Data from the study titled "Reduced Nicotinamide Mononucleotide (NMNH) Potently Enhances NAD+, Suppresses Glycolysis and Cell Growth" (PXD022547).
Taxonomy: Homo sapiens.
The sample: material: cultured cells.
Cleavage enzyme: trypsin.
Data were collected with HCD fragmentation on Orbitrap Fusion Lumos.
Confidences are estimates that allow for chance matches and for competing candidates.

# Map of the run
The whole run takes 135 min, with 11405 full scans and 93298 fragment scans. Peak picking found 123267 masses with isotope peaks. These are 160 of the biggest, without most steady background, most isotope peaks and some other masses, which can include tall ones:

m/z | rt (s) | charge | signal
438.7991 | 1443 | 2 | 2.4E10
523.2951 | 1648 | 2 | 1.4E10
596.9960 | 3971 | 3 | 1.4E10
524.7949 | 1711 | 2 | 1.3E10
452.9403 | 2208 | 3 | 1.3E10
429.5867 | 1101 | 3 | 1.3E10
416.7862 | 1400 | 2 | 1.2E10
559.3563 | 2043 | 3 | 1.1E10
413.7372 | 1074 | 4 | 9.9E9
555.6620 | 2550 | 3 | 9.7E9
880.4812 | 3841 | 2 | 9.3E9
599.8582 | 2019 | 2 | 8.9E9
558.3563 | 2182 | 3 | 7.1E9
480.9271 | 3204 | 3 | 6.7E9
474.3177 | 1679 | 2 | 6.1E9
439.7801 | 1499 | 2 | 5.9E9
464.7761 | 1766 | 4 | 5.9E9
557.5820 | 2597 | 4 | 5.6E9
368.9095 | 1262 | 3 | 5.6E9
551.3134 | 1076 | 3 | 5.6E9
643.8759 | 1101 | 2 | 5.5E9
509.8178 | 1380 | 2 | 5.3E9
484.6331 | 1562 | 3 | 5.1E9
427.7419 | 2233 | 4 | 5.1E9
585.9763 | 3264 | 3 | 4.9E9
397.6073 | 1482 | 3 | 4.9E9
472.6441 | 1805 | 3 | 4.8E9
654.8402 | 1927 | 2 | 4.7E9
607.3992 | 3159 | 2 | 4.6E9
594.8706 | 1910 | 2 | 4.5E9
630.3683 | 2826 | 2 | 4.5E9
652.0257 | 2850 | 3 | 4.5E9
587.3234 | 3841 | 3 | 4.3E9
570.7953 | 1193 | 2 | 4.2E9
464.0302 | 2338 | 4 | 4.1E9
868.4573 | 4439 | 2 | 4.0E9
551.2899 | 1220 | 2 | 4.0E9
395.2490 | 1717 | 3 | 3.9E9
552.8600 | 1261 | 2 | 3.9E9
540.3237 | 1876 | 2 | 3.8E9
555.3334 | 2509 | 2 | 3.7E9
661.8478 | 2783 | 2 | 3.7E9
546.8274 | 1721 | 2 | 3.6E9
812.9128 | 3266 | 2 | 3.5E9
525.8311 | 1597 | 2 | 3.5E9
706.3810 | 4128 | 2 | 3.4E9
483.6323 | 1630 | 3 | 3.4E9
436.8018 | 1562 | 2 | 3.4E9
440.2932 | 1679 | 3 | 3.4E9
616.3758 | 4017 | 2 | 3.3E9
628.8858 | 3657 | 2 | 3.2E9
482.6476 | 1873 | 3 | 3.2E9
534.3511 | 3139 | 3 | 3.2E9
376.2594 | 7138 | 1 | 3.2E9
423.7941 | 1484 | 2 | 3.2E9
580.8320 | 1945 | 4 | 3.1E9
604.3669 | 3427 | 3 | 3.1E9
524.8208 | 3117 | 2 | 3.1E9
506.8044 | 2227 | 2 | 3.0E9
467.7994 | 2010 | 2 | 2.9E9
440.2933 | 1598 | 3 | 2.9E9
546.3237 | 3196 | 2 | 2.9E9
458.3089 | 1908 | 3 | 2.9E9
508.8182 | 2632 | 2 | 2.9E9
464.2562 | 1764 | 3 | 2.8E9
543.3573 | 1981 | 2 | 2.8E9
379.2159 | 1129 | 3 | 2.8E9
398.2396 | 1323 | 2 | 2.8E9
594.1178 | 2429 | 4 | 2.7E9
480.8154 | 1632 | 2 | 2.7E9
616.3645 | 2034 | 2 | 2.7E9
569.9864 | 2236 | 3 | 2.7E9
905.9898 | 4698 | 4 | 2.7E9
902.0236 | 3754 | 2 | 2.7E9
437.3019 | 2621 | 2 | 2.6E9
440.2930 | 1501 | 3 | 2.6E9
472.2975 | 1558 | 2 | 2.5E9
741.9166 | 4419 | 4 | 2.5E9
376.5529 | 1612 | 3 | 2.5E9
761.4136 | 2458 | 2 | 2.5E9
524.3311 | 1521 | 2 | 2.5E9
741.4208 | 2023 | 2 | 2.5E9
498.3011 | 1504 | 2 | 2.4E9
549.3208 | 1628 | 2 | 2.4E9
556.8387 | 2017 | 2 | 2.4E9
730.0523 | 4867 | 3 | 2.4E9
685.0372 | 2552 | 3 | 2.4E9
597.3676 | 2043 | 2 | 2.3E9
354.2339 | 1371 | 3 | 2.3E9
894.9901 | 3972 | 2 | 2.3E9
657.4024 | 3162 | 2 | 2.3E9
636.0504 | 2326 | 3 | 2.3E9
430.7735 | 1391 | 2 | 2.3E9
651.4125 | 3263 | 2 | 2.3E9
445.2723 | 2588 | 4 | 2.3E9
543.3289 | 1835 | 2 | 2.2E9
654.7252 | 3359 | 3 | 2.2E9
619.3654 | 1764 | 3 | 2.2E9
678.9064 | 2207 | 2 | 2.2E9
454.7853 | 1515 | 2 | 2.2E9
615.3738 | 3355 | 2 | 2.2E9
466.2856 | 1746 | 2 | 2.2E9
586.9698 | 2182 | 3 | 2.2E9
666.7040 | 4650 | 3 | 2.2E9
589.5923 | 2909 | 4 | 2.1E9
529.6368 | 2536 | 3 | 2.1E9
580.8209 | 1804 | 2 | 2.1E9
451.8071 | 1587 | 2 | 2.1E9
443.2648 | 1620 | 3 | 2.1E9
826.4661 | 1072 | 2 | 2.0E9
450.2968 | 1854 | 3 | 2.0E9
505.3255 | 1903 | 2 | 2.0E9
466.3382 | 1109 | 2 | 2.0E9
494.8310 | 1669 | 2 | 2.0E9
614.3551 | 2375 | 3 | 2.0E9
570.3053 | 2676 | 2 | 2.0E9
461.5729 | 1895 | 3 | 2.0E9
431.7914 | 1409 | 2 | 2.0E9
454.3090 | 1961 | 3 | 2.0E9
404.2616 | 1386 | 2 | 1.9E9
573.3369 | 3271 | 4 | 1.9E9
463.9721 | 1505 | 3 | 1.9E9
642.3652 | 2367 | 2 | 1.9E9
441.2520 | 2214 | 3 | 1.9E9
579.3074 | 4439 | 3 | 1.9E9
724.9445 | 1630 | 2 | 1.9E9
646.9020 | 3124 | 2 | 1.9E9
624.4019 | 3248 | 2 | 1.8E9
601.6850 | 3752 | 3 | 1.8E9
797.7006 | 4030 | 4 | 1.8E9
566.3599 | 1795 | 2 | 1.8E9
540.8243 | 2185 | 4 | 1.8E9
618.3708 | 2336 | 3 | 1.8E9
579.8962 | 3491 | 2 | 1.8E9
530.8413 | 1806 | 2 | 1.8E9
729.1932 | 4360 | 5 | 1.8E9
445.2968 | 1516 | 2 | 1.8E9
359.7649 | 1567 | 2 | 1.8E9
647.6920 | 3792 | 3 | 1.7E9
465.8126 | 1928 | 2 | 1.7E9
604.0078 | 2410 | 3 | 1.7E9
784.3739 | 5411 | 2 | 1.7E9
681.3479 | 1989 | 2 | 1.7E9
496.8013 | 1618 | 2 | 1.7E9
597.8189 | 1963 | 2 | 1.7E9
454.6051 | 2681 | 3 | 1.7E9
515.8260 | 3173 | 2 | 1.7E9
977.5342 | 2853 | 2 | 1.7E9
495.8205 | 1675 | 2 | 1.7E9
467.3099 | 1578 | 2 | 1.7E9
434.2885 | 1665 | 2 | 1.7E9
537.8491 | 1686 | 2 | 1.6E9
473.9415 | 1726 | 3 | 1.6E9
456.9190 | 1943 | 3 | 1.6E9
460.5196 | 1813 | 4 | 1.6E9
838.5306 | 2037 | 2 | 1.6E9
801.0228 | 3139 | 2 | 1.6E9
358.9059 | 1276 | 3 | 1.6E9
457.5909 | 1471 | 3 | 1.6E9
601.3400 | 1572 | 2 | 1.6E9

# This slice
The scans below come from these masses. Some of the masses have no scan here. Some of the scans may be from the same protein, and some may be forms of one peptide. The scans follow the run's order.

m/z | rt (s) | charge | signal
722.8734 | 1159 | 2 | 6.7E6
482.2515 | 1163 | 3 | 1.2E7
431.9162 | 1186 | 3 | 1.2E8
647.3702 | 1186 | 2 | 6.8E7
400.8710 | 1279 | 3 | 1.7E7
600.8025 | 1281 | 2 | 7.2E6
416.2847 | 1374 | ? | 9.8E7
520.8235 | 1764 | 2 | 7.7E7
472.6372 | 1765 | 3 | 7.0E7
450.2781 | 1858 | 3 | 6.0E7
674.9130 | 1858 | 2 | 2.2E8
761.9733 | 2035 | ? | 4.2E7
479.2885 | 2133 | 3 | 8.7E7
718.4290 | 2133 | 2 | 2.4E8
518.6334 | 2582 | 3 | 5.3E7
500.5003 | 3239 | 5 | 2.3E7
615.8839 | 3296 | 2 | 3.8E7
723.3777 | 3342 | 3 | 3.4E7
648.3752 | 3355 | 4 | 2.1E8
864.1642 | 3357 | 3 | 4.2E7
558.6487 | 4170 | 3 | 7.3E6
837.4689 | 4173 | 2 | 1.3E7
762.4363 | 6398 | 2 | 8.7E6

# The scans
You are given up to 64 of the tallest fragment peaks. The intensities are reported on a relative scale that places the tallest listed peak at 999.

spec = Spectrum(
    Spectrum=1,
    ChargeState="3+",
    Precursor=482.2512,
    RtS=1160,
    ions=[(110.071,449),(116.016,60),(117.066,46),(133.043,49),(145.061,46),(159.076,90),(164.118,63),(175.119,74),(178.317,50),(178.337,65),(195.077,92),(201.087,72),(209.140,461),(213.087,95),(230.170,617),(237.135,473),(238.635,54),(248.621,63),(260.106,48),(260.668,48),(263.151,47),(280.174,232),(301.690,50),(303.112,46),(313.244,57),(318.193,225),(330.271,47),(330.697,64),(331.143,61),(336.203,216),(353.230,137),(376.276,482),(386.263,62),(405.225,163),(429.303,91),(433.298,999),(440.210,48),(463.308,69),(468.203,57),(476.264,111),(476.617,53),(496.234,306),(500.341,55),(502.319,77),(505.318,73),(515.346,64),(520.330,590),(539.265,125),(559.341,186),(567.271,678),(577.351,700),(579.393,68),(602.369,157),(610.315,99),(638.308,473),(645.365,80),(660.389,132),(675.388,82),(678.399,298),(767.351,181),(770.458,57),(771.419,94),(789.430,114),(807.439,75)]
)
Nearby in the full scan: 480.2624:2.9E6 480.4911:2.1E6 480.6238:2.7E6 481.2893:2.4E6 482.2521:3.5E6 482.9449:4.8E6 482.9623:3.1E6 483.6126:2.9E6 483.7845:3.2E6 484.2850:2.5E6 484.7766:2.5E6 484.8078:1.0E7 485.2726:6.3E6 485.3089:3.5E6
Hits:
1. HVVC(+57.02)AAETGSGK(+229.16) (0.99)
Matched peaks:
376.276  y1+
433.298  y2+
520.330  y3+
260.668  y3++
577.351  y4+
678.399  y5+
807.439  y6+
237.135  b2+
336.203  b3+
496.234  b4+
248.621  b4++
567.271  b5+
638.308  b6+
767.351  b7+
502.319  y3-H2O+
559.341  y4-H2O+
280.174  y4-H2O++
660.389  y5-H2O+
330.697  y5-H2O++
789.430  y6-H2O+
318.193  b3-H2O+
209.140  a2+
610.315  a6+
117.066  internal-GS-CO
145.061  internal-GS
159.076  internal-TG
201.087  internal-AE
260.106  internal-VC(+57.02)
303.112  internal-C(+57.02)AA
331.143  internal-VC(+57.02)A
110.071  immonium H
133.043  immonium C(cam)
230.170  cleaved tag

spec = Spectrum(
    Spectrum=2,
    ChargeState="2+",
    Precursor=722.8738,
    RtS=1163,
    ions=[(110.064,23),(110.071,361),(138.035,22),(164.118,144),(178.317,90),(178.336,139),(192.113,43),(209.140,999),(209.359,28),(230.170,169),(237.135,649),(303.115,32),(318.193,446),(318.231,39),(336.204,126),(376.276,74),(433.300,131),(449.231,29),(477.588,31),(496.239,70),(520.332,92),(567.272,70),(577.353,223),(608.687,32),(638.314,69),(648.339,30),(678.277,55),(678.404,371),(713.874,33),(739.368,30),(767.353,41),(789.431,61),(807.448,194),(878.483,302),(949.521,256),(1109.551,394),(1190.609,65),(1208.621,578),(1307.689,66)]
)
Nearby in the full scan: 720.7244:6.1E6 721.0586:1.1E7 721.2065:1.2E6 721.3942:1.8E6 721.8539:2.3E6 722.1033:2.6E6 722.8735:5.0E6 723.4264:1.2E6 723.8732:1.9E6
The same neutral mass as scan 1, at another charge and at about the same time. The peaks in common include that scan's b6+, b7+, y1+, y2+, y3+, y4+, y5+ and y6+.
Hits:
1. HVVC(+57.02)AAETGSGK(+229.16) (0.99)
Matched peaks:
376.276  y1+
433.300  y2+
520.332  y3+
577.353  y4+
678.404  y5+
807.448  y6+
878.483  y7+
949.521  y8+
1109.551  y9+
1208.621  y10+
1307.689  y11+
237.135  b2+
336.204  b3+
496.239  b4+
567.272  b5+
638.314  b6+
767.353  b7+
789.431  y6-H2O+
1190.609  y10-H2O+
318.193  b3-H2O+
209.140  a2+
713.874  precursor-H2O++
303.115  internal-C(+57.02)AA
110.071  immonium H
230.170  cleaved tag

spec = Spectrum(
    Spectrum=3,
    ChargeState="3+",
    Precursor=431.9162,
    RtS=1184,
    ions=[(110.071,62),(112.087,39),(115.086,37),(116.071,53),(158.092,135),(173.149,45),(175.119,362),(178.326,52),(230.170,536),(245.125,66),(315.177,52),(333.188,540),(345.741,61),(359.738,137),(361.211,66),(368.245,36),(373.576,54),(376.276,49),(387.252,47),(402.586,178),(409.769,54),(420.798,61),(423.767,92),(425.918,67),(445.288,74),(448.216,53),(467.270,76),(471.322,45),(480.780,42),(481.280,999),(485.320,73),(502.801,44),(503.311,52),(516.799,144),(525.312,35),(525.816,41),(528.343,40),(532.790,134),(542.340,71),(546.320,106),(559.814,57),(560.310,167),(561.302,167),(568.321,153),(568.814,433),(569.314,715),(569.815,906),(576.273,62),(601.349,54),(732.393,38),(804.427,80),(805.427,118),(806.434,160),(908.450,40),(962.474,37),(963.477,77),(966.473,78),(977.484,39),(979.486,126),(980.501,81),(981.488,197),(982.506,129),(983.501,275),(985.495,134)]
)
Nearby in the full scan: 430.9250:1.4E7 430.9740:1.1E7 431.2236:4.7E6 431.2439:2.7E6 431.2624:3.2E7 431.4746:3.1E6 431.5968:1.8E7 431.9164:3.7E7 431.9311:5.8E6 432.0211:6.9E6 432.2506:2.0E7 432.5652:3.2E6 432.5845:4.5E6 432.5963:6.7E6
Hits:
1. (+229.16)-MK(+229.16)QDASR (0.99)
Matched peaks:
175.119  y1+
333.188  y3+
448.216  y4+
576.273  y5+
467.270  y6++
361.211  b1+
359.738  b2++
423.767  b3++
481.280  b4++
516.799  b5++
560.310  b6++
158.092  y1-NH3+
245.125  y2-NH3+
315.177  y3-H2O+
425.918  precursor-H2O+++
601.349  internal-K(+229.16)QD
112.087  immonium R-NH3
230.170  cleaved tag

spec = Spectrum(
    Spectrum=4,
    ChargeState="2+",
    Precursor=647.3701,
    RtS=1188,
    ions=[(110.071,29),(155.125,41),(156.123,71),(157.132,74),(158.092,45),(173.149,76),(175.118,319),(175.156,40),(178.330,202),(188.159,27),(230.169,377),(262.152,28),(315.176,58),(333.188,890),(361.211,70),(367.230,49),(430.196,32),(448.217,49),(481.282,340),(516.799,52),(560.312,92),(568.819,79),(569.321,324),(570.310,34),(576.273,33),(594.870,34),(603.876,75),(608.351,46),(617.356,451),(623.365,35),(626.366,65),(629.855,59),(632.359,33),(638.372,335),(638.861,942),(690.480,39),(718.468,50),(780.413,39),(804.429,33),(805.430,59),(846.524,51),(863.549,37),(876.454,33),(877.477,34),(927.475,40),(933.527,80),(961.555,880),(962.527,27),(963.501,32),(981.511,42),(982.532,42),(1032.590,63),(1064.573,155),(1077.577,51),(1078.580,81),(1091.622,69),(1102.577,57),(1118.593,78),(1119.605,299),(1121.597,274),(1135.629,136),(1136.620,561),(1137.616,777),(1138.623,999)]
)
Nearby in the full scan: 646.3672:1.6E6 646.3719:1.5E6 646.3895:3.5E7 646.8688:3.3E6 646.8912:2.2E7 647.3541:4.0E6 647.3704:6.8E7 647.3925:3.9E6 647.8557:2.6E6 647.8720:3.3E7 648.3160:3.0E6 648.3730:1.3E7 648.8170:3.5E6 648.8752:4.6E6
The same neutral mass as scan 3, at another charge and at about the same time. Recurring here: that scan's b1+, b4++, b5++, b6++, y1+, y3+, y4+ and y5+.
Hits:
1. (+229.16)-MK(+229.16)QDASR (0.99)
Matched peaks:
175.118  y1+
262.152  y2+
333.188  y3+
448.217  y4+
576.273  y5+
933.527  y6+
361.211  b1+
718.468  b2+
846.524  b3+
961.555  b4+
481.282  b4++
1032.590  b5+
516.799  b5++
1119.605  b6+
560.312  b6++
158.092  y1-NH3+
315.176  y3-H2O+
690.480  a2+
1091.622  a6+
638.372  precursor-H2O++
638.861  precursor-NH3++
230.169  cleaved tag

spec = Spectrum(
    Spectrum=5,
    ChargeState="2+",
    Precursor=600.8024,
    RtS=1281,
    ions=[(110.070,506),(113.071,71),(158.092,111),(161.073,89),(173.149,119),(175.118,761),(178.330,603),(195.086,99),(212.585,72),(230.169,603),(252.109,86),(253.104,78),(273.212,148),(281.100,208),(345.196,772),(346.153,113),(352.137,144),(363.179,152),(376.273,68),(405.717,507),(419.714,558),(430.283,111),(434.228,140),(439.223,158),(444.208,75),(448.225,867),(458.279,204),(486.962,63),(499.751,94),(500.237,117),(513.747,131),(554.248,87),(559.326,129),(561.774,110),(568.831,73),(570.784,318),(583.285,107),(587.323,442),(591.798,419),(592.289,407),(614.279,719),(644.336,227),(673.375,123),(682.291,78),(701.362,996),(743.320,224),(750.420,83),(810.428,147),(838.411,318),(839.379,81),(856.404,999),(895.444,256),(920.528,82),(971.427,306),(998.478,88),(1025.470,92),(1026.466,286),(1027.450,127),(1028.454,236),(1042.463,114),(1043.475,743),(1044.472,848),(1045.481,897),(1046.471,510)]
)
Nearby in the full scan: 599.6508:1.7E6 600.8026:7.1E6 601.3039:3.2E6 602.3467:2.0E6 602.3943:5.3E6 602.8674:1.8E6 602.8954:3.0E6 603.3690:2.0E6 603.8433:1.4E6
Hits:
1. (+229.16)-DLEGGHGMR (0.99)
Matched peaks:
175.118  y1+
363.179  y3+
500.237  y4+
614.279  y6+
743.320  y7+
856.404  y8+
345.196  b1+
458.279  b2+
587.323  b3+
644.336  b4+
701.362  b5+
419.714  b6++
895.444  b7+
448.225  b7++
513.747  b8++
158.092  y1-NH3+
346.153  y3-NH3+
839.379  y8-NH3+
439.223  b7-H2O++
430.283  a2+
559.326  a3+
591.798  precursor-H2O++
592.289  precursor-NH3++
195.086  internal-GH
252.109  internal-GGH
110.070  immonium H
230.169  cleaved tag

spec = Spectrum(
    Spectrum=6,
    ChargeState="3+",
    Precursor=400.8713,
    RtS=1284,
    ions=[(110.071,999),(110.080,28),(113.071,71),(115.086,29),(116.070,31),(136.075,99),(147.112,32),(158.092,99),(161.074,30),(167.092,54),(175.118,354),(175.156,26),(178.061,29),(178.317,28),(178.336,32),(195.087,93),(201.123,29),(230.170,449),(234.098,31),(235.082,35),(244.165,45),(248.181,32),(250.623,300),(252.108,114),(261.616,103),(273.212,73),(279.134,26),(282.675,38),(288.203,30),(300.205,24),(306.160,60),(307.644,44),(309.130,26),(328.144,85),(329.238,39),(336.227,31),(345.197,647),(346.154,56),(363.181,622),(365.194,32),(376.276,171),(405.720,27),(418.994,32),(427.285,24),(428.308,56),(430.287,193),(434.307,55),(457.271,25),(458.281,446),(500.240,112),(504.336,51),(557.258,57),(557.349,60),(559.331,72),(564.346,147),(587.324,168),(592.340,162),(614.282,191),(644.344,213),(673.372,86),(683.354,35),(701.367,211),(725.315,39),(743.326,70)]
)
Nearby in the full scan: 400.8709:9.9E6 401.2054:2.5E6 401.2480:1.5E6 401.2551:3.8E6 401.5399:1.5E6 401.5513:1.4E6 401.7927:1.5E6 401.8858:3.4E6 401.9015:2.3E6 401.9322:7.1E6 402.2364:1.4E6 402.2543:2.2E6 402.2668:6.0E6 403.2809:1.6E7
Same neutral mass as scan 5, in a different charge state and at about the same time. The peaks in common include that scan's b3+, b4+, b5+, y1+, y3+, y4+, y6+ and y7+.
Hits:
1. (+229.16)-DLEGGHGMR (0.99)
Matched peaks:
175.118  y1+
306.160  y2+
363.181  y3+
500.240  y4+
250.623  y4++
557.258  y5+
279.134  y5++
614.282  y6+
307.644  y6++
743.326  y7+
345.197  b1+
458.281  b2+
587.324  b3+
644.344  b4+
701.367  b5+
158.092  y1-NH3+
346.154  y3-NH3+
725.315  y7-H2O+
683.354  b5-H2O+
430.287  a2+
559.331  a3+
673.372  a5+
167.092  internal-GH-CO
195.087  internal-GH
252.108  internal-GGH
309.130  internal-GGHG
110.071  immonium H
230.170  cleaved tag

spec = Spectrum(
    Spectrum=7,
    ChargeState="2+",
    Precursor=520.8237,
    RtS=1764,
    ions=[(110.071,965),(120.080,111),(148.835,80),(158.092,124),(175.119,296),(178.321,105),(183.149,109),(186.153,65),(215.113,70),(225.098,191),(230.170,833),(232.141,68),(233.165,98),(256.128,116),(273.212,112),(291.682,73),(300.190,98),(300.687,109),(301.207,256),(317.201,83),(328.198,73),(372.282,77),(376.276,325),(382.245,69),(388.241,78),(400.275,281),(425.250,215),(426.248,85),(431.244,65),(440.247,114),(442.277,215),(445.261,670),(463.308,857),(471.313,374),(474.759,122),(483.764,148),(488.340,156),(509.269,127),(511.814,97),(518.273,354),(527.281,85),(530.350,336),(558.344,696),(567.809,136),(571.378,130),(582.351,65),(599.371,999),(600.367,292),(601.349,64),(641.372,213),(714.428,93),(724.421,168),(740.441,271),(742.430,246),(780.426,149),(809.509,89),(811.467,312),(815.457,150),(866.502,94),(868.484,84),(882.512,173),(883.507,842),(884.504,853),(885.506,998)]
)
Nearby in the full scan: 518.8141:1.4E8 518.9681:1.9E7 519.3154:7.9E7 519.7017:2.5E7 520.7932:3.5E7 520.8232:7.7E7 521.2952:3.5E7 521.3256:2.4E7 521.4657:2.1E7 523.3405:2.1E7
Hits:
1. (+229.16)-AVAQPLGR (0.99)
Matched peaks:
175.119  y1+
232.141  y2+
442.277  y4+
641.372  y6+
740.441  y7+
301.207  b1+
400.275  b2+
471.313  b3+
599.371  b4+
809.509  b6+
158.092  y1-NH3+
215.113  y2-NH3+
328.198  y3-NH3+
425.250  y4-NH3+
582.351  b4-NH3+
273.212  a1+
372.282  a2+
571.378  a4+
511.814  precursor-H2O++
230.170  cleaved tag
Probable second peptide in the scan: (+229.16)-SAGLPSHSSVISQHSK(+229.16) [z=4] - y1+ 376.276, b2+ 388.241, b3+ 445.261, y2+ 463.308, b4+ 558.344, y3+ 600.367, b6+ 742.430, y5+ 815.457

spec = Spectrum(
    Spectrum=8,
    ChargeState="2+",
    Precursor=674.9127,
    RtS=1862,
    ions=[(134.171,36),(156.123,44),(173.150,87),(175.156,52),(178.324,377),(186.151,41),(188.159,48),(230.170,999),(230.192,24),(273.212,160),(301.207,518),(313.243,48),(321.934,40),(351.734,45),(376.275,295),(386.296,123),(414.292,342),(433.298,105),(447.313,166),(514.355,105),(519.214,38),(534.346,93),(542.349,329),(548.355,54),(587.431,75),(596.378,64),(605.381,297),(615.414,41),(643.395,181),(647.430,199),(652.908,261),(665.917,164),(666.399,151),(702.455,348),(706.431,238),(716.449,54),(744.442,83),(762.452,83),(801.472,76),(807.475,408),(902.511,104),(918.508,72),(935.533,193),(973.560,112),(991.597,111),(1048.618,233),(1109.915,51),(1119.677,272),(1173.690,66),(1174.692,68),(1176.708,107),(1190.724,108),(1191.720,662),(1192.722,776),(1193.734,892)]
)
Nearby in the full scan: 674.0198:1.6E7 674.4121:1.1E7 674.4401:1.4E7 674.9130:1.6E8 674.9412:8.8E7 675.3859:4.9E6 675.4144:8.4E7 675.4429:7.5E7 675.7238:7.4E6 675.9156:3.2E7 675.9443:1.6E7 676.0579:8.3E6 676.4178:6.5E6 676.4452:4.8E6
Hits:
1. (+229.16)-ALQTTGTAK(+229.16) (0.99)
Matched peaks:
376.275  y1+
447.313  y2+
548.355  y3+
605.381  y4+
706.431  y5+
807.475  y6+
935.533  y7+
1048.618  y8+
301.207  b1+
414.292  b2+
542.349  b3+
643.395  b4+
744.442  b5+
801.472  b6+
902.511  b7+
973.560  b8+
918.508  y7-NH3+
273.212  a1+
386.296  a2+
514.355  a3+
716.449  a5+
666.399  precursor-NH3++
230.170  cleaved tag

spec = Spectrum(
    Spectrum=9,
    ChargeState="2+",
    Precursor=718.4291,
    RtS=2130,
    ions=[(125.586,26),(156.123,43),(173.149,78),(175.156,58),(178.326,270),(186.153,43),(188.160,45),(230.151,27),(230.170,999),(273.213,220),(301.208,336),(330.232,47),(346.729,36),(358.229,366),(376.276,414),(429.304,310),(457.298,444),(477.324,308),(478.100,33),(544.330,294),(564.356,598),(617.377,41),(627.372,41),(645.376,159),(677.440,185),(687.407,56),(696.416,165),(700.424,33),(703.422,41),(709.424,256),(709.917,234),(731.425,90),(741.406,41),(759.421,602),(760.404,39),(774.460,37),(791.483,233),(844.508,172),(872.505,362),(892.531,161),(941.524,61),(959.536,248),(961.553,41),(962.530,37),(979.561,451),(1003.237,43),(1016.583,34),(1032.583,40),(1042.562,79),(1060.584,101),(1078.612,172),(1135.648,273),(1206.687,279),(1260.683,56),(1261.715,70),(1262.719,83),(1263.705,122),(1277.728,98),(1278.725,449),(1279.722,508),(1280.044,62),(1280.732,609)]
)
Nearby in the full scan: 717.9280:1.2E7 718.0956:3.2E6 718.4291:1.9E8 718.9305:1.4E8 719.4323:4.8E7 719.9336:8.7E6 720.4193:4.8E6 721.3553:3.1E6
Hits:
1. (+229.16)-AGVSTNISTK(+229.16) (0.99)
Matched peaks:
376.276  y1+
477.324  y2+
564.356  y3+
677.440  y4+
791.483  y5+
892.531  y6+
979.561  y7+
1135.648  y9+
301.208  b1+
358.229  b2+
457.298  b3+
544.330  b4+
645.376  b5+
759.421  b6+
872.505  b7+
959.536  b8+
1060.584  b9+
774.460  y5-NH3+
961.553  y7-H2O+
962.530  y7-NH3+
627.372  b5-H2O+
741.406  b6-H2O+
941.524  b8-H2O+
273.213  a1+
330.232  a2+
429.304  a3+
731.425  a6+
844.508  a7+
1032.583  a9+
709.424  precursor-H2O++
709.917  precursor-NH3++
230.170  cleaved tag

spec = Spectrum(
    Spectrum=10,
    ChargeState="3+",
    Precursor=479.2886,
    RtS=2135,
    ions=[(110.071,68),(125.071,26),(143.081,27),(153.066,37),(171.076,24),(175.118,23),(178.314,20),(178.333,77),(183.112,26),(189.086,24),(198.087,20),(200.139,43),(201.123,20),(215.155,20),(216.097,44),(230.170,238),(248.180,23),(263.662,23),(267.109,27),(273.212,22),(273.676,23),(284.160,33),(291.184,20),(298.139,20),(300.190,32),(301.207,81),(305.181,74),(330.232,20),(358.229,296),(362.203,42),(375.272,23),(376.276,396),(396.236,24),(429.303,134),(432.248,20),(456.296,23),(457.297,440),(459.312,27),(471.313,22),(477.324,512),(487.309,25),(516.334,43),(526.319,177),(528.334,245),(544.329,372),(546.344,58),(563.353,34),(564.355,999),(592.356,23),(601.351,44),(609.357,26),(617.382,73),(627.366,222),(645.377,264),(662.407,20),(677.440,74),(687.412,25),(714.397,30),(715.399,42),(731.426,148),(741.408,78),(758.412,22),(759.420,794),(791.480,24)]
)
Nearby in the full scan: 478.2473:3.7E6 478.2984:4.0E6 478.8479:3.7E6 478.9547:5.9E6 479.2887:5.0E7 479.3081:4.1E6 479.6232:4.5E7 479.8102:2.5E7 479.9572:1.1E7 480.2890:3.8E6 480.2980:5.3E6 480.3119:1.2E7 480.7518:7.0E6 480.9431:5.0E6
The same neutral mass as scan 9, at another charge and at about the same time. The peaks in common include that scan's b4+, b5+, b6+, y1+, y2+, y3+, y4+ and y5+.
Hits:
1. (+229.16)-AGVSTNISTK(+229.16) (0.99)
Matched peaks:
376.276  y1+
477.324  y2+
564.355  y3+
677.440  y4+
791.480  y5+
301.207  b1+
358.229  b2+
457.297  b3+
544.329  b4+
645.377  b5+
759.420  b6+
459.312  y2-H2O+
546.344  y3-H2O+
273.676  y3-H2O++
526.319  b4-H2O+
627.366  b5-H2O+
741.408  b6-H2O+
273.212  a1+
330.232  a2+
429.303  a3+
516.334  a4+
617.382  a5+
731.426  a6+
171.076  internal-ST-H2O
183.112  internal-IS-H2O
189.086  internal-ST
198.087  internal-TN-H2O
201.123  internal-IS
216.097  internal-TN
230.170  cleaved tag

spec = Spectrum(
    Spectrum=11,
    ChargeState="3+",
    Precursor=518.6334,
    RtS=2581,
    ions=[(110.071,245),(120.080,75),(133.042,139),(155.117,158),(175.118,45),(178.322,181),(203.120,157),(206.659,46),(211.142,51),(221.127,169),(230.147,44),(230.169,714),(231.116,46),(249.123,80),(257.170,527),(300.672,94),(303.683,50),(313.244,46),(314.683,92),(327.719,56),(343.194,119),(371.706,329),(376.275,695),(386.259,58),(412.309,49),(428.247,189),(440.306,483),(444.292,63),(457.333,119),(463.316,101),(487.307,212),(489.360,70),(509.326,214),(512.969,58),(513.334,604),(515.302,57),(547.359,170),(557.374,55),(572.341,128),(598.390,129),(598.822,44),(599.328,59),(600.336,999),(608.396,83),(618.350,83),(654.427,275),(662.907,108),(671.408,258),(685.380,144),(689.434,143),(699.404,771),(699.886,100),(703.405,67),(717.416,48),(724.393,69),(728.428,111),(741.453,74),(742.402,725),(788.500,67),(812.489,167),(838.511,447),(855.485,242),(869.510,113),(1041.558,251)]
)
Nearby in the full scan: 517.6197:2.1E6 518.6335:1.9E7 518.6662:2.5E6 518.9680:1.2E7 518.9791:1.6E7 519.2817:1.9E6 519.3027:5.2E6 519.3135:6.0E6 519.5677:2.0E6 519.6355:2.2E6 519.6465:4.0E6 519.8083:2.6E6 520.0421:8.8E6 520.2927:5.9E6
Hits:
1. (+229.16)-PLC(+57.02)VIGGDHK(+229.16) (0.99)
Matched peaks:
376.275  y1+
513.334  y2+
257.170  y2++
314.683  y3++
685.380  y4+
343.194  y4++
742.402  y5+
371.706  y5++
855.485  y6+
428.247  y6++
440.306  b2+
600.336  b3+
699.404  b4+
812.489  b5+
869.510  b6+
1041.558  b8+
724.393  y5-H2O+
412.309  a2+
572.341  a3+
671.408  a4+
110.071  immonium H
133.042  immonium C(cam)
230.169  cleaved tag

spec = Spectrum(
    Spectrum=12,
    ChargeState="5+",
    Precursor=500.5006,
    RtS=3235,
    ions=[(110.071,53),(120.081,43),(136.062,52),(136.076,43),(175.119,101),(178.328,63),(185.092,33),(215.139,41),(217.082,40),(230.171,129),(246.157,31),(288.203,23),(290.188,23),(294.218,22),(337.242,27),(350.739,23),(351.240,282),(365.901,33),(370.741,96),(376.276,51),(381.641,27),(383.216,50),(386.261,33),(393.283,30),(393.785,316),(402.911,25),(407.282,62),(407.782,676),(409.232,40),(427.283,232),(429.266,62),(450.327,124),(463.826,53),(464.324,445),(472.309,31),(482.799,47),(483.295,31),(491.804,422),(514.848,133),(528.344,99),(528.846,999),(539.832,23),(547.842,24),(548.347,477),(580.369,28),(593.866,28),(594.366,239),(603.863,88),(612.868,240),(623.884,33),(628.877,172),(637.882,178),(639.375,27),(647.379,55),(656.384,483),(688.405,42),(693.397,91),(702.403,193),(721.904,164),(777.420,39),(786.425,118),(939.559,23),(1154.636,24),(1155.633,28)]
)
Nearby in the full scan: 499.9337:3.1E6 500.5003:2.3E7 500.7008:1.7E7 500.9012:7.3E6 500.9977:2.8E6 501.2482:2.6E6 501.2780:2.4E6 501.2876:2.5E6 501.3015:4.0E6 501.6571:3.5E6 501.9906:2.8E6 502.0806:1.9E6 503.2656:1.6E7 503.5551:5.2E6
Hits:
1. (+229.16)-K(+229.16)NLIEMSELEIK(+229.16)HAR (0.99)
Matched peaks:
175.119  y1+
246.157  y2+
383.216  y3+
370.741  y4++
427.283  y5++
491.804  y6++
548.347  y7++
365.901  y7+++
612.868  y8++
656.384  y9++
721.904  y10++
786.425  y11++
294.218  b1++
351.240  b2++
407.782  b3++
464.324  b4++
528.846  b5++
594.366  b6++
637.882  b7++
702.403  b8++
482.799  y6-H2O++
483.295  y6-NH3++
539.832  y7-NH3++
603.863  y8-H2O++
647.379  y9-H2O++
777.420  y11-H2O++
628.877  b7-H2O++
693.397  b8-H2O++
217.082  internal-SE
110.071  immonium H
230.171  cleaved tag

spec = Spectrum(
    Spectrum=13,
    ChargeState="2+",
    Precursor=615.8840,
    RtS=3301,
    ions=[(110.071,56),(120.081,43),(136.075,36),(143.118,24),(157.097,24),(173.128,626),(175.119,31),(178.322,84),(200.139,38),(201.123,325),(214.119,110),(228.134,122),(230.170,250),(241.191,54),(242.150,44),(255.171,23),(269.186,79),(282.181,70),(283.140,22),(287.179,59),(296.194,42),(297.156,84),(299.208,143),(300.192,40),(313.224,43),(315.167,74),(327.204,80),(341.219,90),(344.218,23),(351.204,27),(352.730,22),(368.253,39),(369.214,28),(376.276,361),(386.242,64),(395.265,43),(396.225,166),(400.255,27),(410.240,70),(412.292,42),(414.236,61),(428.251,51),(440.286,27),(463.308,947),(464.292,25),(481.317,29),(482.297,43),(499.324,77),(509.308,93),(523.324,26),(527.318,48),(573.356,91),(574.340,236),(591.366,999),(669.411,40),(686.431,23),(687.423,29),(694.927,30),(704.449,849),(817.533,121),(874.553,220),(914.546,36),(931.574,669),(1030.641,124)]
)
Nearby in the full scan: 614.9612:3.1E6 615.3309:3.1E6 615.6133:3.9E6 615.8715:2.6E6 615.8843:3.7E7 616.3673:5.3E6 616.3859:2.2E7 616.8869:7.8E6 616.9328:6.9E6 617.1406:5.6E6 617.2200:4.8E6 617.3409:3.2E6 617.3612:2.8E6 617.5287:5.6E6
Hits:
1. SLVGGLLQSK(+229.16) (0.99)
Matched peaks:
376.276  y1+
463.308  y2+
591.366  y3+
704.449  y4+
817.533  y5+
874.553  y6+
931.574  y7+
1030.641  y8+
201.123  b2+
300.192  b3+
414.236  b5+
527.318  b6+
573.356  y3-H2O+
574.340  y3-NH3+
687.423  y4-NH3+
914.546  y7-NH3+
282.181  b3-H2O+
396.225  b5-H2O+
509.308  b6-H2O+
173.128  a2+
386.242  a5+
499.324  a6+
157.097  internal-VG
214.119  internal-VGG
228.134  internal-GGL
242.150  internal-LQ
327.204  internal-LVGG
341.219  internal-GGLL
230.170  cleaved tag

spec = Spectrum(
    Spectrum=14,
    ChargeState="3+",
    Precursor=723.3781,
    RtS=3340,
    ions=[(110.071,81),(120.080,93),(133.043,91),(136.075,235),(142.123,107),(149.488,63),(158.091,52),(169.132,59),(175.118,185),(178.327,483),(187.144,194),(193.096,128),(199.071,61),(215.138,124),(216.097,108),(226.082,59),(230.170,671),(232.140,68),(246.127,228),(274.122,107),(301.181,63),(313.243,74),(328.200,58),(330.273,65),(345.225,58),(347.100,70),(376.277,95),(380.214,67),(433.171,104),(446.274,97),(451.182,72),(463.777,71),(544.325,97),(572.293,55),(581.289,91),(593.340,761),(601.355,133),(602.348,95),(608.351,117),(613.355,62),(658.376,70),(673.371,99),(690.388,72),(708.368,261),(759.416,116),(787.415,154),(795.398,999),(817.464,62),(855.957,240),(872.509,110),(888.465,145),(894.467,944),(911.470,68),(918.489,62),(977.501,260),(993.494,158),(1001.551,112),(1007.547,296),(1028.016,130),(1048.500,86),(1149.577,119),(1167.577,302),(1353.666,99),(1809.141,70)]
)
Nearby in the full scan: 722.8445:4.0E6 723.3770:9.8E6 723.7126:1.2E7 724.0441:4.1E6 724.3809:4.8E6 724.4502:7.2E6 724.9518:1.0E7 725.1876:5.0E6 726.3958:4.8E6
Hits:
1. ITNEK(+229.16)GEC(+57.02)IVSDFTIGR (0.99)
Matched peaks:
175.118  y1+
232.140  y2+
345.225  y3+
446.274  y4+
593.340  y5+
708.368  y6+
795.398  y7+
894.467  y8+
1007.547  y9+
1167.577  y10+
1353.666  y12+
855.957  y13++
977.501  y15++
1028.016  y16++
215.138  b2+
872.509  b6+
1001.551  b7+
581.289  b8++
158.091  y1-NH3+
328.200  y3-NH3+
1149.577  y10-H2O+
911.470  y14-H2O++
572.293  b8-H2O++
187.144  a2+
301.181  a3+
216.097  internal-TN
246.127  internal-C(+57.02)I-CO
274.122  internal-C(+57.02)I
347.100  internal-GEC(+57.02)
451.182  internal-SDFT
544.325  internal-EK(+229.16)G
658.376  internal-NEK(+229.16)G
673.371  internal-EK(+229.16)GE
120.080  immonium F
133.043  immonium C(cam)
230.170  cleaved tag

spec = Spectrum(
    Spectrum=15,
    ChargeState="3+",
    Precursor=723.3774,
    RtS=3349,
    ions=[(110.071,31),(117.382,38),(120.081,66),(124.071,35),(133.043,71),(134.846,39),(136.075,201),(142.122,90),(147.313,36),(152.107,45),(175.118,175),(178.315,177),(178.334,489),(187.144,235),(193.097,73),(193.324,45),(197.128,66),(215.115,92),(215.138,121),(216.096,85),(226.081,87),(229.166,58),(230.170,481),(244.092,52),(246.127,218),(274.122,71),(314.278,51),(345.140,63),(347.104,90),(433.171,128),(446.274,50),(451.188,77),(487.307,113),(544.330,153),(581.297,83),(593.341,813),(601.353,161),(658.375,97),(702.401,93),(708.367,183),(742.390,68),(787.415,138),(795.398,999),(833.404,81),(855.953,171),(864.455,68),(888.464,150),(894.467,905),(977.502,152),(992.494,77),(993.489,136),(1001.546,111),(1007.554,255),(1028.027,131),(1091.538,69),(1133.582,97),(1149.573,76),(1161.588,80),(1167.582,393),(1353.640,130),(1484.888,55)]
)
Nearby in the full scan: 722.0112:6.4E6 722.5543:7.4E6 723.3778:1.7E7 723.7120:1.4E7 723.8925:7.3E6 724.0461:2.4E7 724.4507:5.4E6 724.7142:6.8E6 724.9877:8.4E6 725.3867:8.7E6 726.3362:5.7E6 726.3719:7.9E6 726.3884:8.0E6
The same precursor as scan 14 and at about the same time. Recurring here: scan 14's y7+, y8+, y9+, y10+, y12+, y13++, y15++ and y16++.
Hits:
1. ITNEK(+229.16)GEC(+57.02)IVSDFTIGR (0.99)
Matched peaks:
175.118  y1+
446.274  y4+
593.341  y5+
708.367  y6+
795.398  y7+
894.467  y8+
1007.554  y9+
1167.582  y10+
1353.640  y12+
855.953  y13++
977.502  y15++
1028.027  y16++
215.138  b2+
1001.546  b7+
1161.588  b8+
581.297  b8++
215.115  y2-NH3+
1149.573  y10-H2O+
197.128  b2-H2O+
187.144  a2+
1133.582  a8+
216.096  internal-TN
226.081  internal-NE-H2O
244.092  internal-NE
246.127  internal-C(+57.02)I-CO
274.122  internal-C(+57.02)I
345.140  internal-TNE
347.104  internal-GEC(+57.02)
487.307  internal-EK(+229.16)
544.330  internal-EK(+229.16)G
601.353  internal-NEK(+229.16)
658.375  internal-NEK(+229.16)G
702.401  internal-TNEK(+229.16)
120.081  immonium F
133.043  immonium C(cam)
230.170  cleaved tag

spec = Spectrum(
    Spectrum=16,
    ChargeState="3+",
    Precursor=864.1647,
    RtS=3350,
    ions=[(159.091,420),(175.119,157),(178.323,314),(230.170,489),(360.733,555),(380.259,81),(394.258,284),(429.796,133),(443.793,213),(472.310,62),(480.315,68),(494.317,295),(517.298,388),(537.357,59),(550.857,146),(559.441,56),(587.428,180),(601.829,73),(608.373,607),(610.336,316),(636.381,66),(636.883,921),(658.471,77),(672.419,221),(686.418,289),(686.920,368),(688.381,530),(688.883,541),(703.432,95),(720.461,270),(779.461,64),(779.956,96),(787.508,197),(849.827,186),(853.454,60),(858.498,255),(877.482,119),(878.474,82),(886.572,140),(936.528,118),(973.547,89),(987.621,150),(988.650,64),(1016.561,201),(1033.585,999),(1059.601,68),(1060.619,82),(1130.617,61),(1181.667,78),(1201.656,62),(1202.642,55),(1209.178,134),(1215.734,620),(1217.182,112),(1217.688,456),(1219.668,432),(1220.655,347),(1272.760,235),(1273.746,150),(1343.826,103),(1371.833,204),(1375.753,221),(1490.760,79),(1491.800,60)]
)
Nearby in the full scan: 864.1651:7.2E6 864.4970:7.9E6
Hits:
1. (+229.16)-K(+229.16)AEVTLDGVWPTDK(+229.16)TSR (0.99)
Matched peaks:
175.119  y1+
720.461  y4+
360.733  y4++
936.528  y6+
1033.585  y7+
517.298  y7++
1219.668  y8+
610.336  y8++
1375.753  y10+
688.381  y10++
587.428  b1+
658.471  b2+
787.508  b3+
394.258  b3++
886.572  b4+
443.793  b4++
987.621  b5+
494.317  b5++
550.857  b6++
1215.734  b7+
608.373  b7++
1272.760  b8+
636.883  b8++
1371.833  b9+
686.418  b9++
779.461  b10++
703.432  y4-NH3+
1016.561  y7-NH3+
1201.656  y8-H2O+
1202.642  y8-NH3+
601.829  y8-NH3++
559.441  a1+
1343.826  a9+
858.498  precursor-NH3+++
159.091  immonium W
230.170  cleaved tag
686.920  b9++ isotope
688.883  y10++ isotope
779.956  b10++ isotope

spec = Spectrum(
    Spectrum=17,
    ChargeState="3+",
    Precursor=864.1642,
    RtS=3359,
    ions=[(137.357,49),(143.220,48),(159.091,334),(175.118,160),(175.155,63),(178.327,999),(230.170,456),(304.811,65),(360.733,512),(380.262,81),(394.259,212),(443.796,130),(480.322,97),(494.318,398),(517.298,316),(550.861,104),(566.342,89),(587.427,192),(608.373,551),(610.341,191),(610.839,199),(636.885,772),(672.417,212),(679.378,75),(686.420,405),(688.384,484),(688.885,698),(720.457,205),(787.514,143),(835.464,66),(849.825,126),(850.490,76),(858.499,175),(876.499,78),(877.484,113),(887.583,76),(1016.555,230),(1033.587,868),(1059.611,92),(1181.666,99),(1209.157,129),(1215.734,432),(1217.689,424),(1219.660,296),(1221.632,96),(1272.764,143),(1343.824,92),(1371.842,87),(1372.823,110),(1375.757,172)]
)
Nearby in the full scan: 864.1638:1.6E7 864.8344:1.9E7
Same precursor as scan 16 and at about the same time. The peaks in common include scan 16's y4+, y4++, y7+, y7++, y8+, y8++, y10+ and y10++.
Hits:
1. (+229.16)-K(+229.16)AEVTLDGVWPTDK(+229.16)TSR (0.99)
Matched peaks:
175.118  y1+
720.457  y4+
360.733  y4++
1033.587  y7+
517.298  y7++
1219.660  y8+
610.341  y8++
1375.757  y10+
688.384  y10++
587.427  b1+
787.514  b3+
394.259  b3++
443.796  b4++
494.318  b5++
550.861  b6++
1215.734  b7+
608.373  b7++
1272.764  b8+
636.885  b8++
1371.842  b9+
686.420  b9++
1016.555  y7-NH3+
679.378  y10-H2O++
858.499  precursor-NH3+++
159.091  immonium W
230.170  cleaved tag
610.839  y8++ isotope
688.885  y10++ isotope

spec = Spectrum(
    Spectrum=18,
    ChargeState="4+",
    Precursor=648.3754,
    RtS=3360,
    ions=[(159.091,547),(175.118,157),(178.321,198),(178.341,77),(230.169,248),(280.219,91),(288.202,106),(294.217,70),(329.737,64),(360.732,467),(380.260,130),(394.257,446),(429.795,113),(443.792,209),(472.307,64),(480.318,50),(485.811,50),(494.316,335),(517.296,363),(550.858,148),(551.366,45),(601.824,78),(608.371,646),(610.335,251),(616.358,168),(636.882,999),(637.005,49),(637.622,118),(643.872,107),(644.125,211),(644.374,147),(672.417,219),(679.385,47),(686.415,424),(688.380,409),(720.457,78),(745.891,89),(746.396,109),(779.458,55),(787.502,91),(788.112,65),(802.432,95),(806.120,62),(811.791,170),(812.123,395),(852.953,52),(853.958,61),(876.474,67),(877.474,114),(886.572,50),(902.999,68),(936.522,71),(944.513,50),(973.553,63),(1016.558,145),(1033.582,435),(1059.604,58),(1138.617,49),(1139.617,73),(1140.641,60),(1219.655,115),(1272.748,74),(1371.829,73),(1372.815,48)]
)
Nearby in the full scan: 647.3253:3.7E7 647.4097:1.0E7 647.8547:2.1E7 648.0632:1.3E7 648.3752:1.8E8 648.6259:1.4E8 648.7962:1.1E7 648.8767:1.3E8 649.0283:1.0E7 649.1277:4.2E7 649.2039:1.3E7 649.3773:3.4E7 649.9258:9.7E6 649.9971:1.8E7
Same neutral mass as scan 16, at another charge and at about the same time. Shared peaks include scan 16's y4+, y4++, y6+, y7+, y7++, y8+, y8++ and y10++.
Hits:
1. (+229.16)-K(+229.16)AEVTLDGVWPTDK(+229.16)TSR (0.99)
Matched peaks:
175.118  y1+
720.457  y4+
360.732  y4++
936.522  y6+
1033.582  y7+
517.296  y7++
1219.655  y8+
610.335  y8++
688.380  y10++
745.891  y11++
802.432  y12++
852.953  y13++
294.217  b1++
329.737  b2++
787.502  b3+
394.257  b3++
886.572  b4+
443.792  b4++
494.316  b5++
550.858  b6++
608.371  b7++
1272.748  b8+
636.882  b8++
1371.829  b9+
686.415  b9++
779.458  b10++
806.120  b16+++
1016.558  y7-NH3+
601.824  y8-NH3++
643.872  precursor-H2O++++
644.125  precursor-NH3++++
159.091  immonium W
230.169  cleaved tag
644.374  precursor-NH3++++ isotope
746.396  y11++ isotope

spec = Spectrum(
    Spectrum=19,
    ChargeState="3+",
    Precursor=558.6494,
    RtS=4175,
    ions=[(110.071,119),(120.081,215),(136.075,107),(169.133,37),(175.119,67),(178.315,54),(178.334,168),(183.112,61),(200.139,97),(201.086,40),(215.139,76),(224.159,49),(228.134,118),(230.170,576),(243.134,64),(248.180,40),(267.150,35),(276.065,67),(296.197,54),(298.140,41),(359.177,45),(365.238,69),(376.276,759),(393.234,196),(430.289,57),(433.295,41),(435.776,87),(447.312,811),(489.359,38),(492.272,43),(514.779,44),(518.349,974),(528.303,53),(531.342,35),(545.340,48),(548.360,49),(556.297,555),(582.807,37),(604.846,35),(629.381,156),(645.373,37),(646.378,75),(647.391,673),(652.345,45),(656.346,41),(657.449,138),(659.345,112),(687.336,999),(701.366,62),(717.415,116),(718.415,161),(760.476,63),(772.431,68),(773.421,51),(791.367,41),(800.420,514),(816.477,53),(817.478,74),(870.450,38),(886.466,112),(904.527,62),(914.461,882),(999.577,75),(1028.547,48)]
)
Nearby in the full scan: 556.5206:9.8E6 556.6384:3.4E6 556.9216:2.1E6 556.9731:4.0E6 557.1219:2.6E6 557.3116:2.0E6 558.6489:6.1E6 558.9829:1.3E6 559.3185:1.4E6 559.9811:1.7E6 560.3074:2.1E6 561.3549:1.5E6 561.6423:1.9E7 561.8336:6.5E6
Hits:
1. (+229.16)-YYMLNIEAAK(+229.16) (0.99)
Matched peaks:
376.276  y1+
447.312  y2+
224.159  y2++
518.349  y3+
647.391  y4+
760.476  y5+
393.234  b1+
556.297  b2+
687.336  b3+
800.420  b4+
914.461  b5+
430.289  y2-NH3+
629.381  y4-H2O+
365.238  a1+
528.303  a2+
659.345  a3+
772.431  a4+
886.466  a5+
200.139  internal-LN-CO
201.086  internal-EA
215.139  internal-IE-CO
228.134  internal-LN
243.134  internal-IE
359.177  internal-MLN
136.075  immonium Y
230.170  cleaved tag

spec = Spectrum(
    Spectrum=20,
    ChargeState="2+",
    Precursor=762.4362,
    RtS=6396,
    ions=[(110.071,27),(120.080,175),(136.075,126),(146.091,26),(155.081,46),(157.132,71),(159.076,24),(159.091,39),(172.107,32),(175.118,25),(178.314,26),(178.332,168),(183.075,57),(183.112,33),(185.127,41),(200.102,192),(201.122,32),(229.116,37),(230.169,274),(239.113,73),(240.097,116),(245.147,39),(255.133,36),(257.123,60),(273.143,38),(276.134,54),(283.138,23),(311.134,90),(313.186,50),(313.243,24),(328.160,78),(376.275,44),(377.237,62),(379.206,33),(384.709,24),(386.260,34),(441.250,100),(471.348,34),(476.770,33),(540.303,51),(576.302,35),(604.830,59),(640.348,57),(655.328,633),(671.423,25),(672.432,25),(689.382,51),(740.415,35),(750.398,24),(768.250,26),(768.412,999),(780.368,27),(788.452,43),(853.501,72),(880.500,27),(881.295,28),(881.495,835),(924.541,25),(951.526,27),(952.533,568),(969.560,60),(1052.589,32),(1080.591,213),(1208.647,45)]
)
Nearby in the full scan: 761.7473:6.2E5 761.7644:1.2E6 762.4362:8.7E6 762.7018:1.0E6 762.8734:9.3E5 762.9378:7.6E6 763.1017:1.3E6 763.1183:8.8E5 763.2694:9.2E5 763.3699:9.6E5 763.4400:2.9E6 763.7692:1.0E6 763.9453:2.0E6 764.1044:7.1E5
Hits:
1. (+229.16)-FYDLLAQQAIL (0.99)
Matched peaks:
377.237  b1+
540.303  b2+
655.328  b3+
768.412  b4+
881.495  b5+
952.533  b6+
1080.591  b7+
1208.647  b8+
750.398  b4-H2O+
740.415  a4+
853.501  a5+
924.541  a6+
1052.589  a7+
157.132  internal-LA-CO
172.107  internal-AQ-CO
185.127  internal-LA
200.102  internal-AQ
201.122  internal-DL-CO
229.116  internal-DL
257.123  internal-QQ
313.186  internal-LAQ
328.160  internal-AQQ
120.080  immonium F
136.075  immonium Y
230.169  cleaved tag

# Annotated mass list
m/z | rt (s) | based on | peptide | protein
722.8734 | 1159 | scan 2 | HVVC(+57.02)AAETGSGK(+229.16) | DDX28
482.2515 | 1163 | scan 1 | HVVC(+57.02)AAETGSGK(+229.16) | DDX28
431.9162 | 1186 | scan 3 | (+229.16)-MK(+229.16)QDASR | NUP37
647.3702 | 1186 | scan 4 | (+229.16)-MK(+229.16)QDASR | NUP37
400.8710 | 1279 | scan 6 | (+229.16)-DLEGGHGMR | DDX28
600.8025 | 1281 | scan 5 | (+229.16)-DLEGGHGMR | DDX28
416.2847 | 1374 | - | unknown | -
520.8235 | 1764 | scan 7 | (+229.16)-AVAQPLGR | DDX28
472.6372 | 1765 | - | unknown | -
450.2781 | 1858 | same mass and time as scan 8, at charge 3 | (+229.16)-ALQTTGTAK(+229.16) | NUP98
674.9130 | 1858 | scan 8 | (+229.16)-ALQTTGTAK(+229.16) | NUP98
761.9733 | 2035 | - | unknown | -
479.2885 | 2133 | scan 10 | (+229.16)-AGVSTNISTK(+229.16) | NUP98
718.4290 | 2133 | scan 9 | (+229.16)-AGVSTNISTK(+229.16) | NUP98
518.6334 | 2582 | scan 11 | (+229.16)-PLC(+57.02)VIGGDHK(+229.16) | NUP37
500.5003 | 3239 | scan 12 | (+229.16)-K(+229.16)NLIEMSELEIK(+229.16)HAR | SNX5
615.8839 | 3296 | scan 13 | SLVGGLLQSK(+229.16) | NUP98
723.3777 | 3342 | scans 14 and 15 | ITNEK(+229.16)GEC(+57.02)IVSDFTIGR | NUP98
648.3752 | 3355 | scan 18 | (+229.16)-K(+229.16)AEVTLDGVWPTDK(+229.16)TSR | NUP98
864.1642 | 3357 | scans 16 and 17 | (+229.16)-K(+229.16)AEVTLDGVWPTDK(+229.16)TSR | NUP98
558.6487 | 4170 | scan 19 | (+229.16)-YYMLNIEAAK(+229.16) | SNX5
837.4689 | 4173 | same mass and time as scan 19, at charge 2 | (+229.16)-YYMLNIEAAK(+229.16) | SNX5
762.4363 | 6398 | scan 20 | (+229.16)-FYDLLAQQAIL | NUP37

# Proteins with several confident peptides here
- Scans 1, 2, 5, 6 and 7: 3 peptides of Probable ATP-dependent RNA helicase DDX28 (DDX28, Q9NUL7). These scans cover residues 167-178, 221-228 and 236-244 of its 540 residues.
- Scans 3, 4, 11 and 20: 3 peptides of Nucleoporin Nup37 (NUP37, Q8NFH4). These scans cover residues 1-7, 192-202 and 309-318 of its 326 residues.
- Scans 8, 9, 10, 13, 14, 15, 16, 17 and 18: 5 peptides of Nuclear pore complex protein Nup98-Nup96 (NUP98, P52948). These scans cover residues 176-185, 564-572, 753-769, 818-834 and 1043-1052 of its 1817 residues.
- Scans 12 and 19: 2 peptides of Sorting nexin-5 (SNX5, Q9Y5X3). These scans cover residues 297-306 and 374-388 of its 404 residues.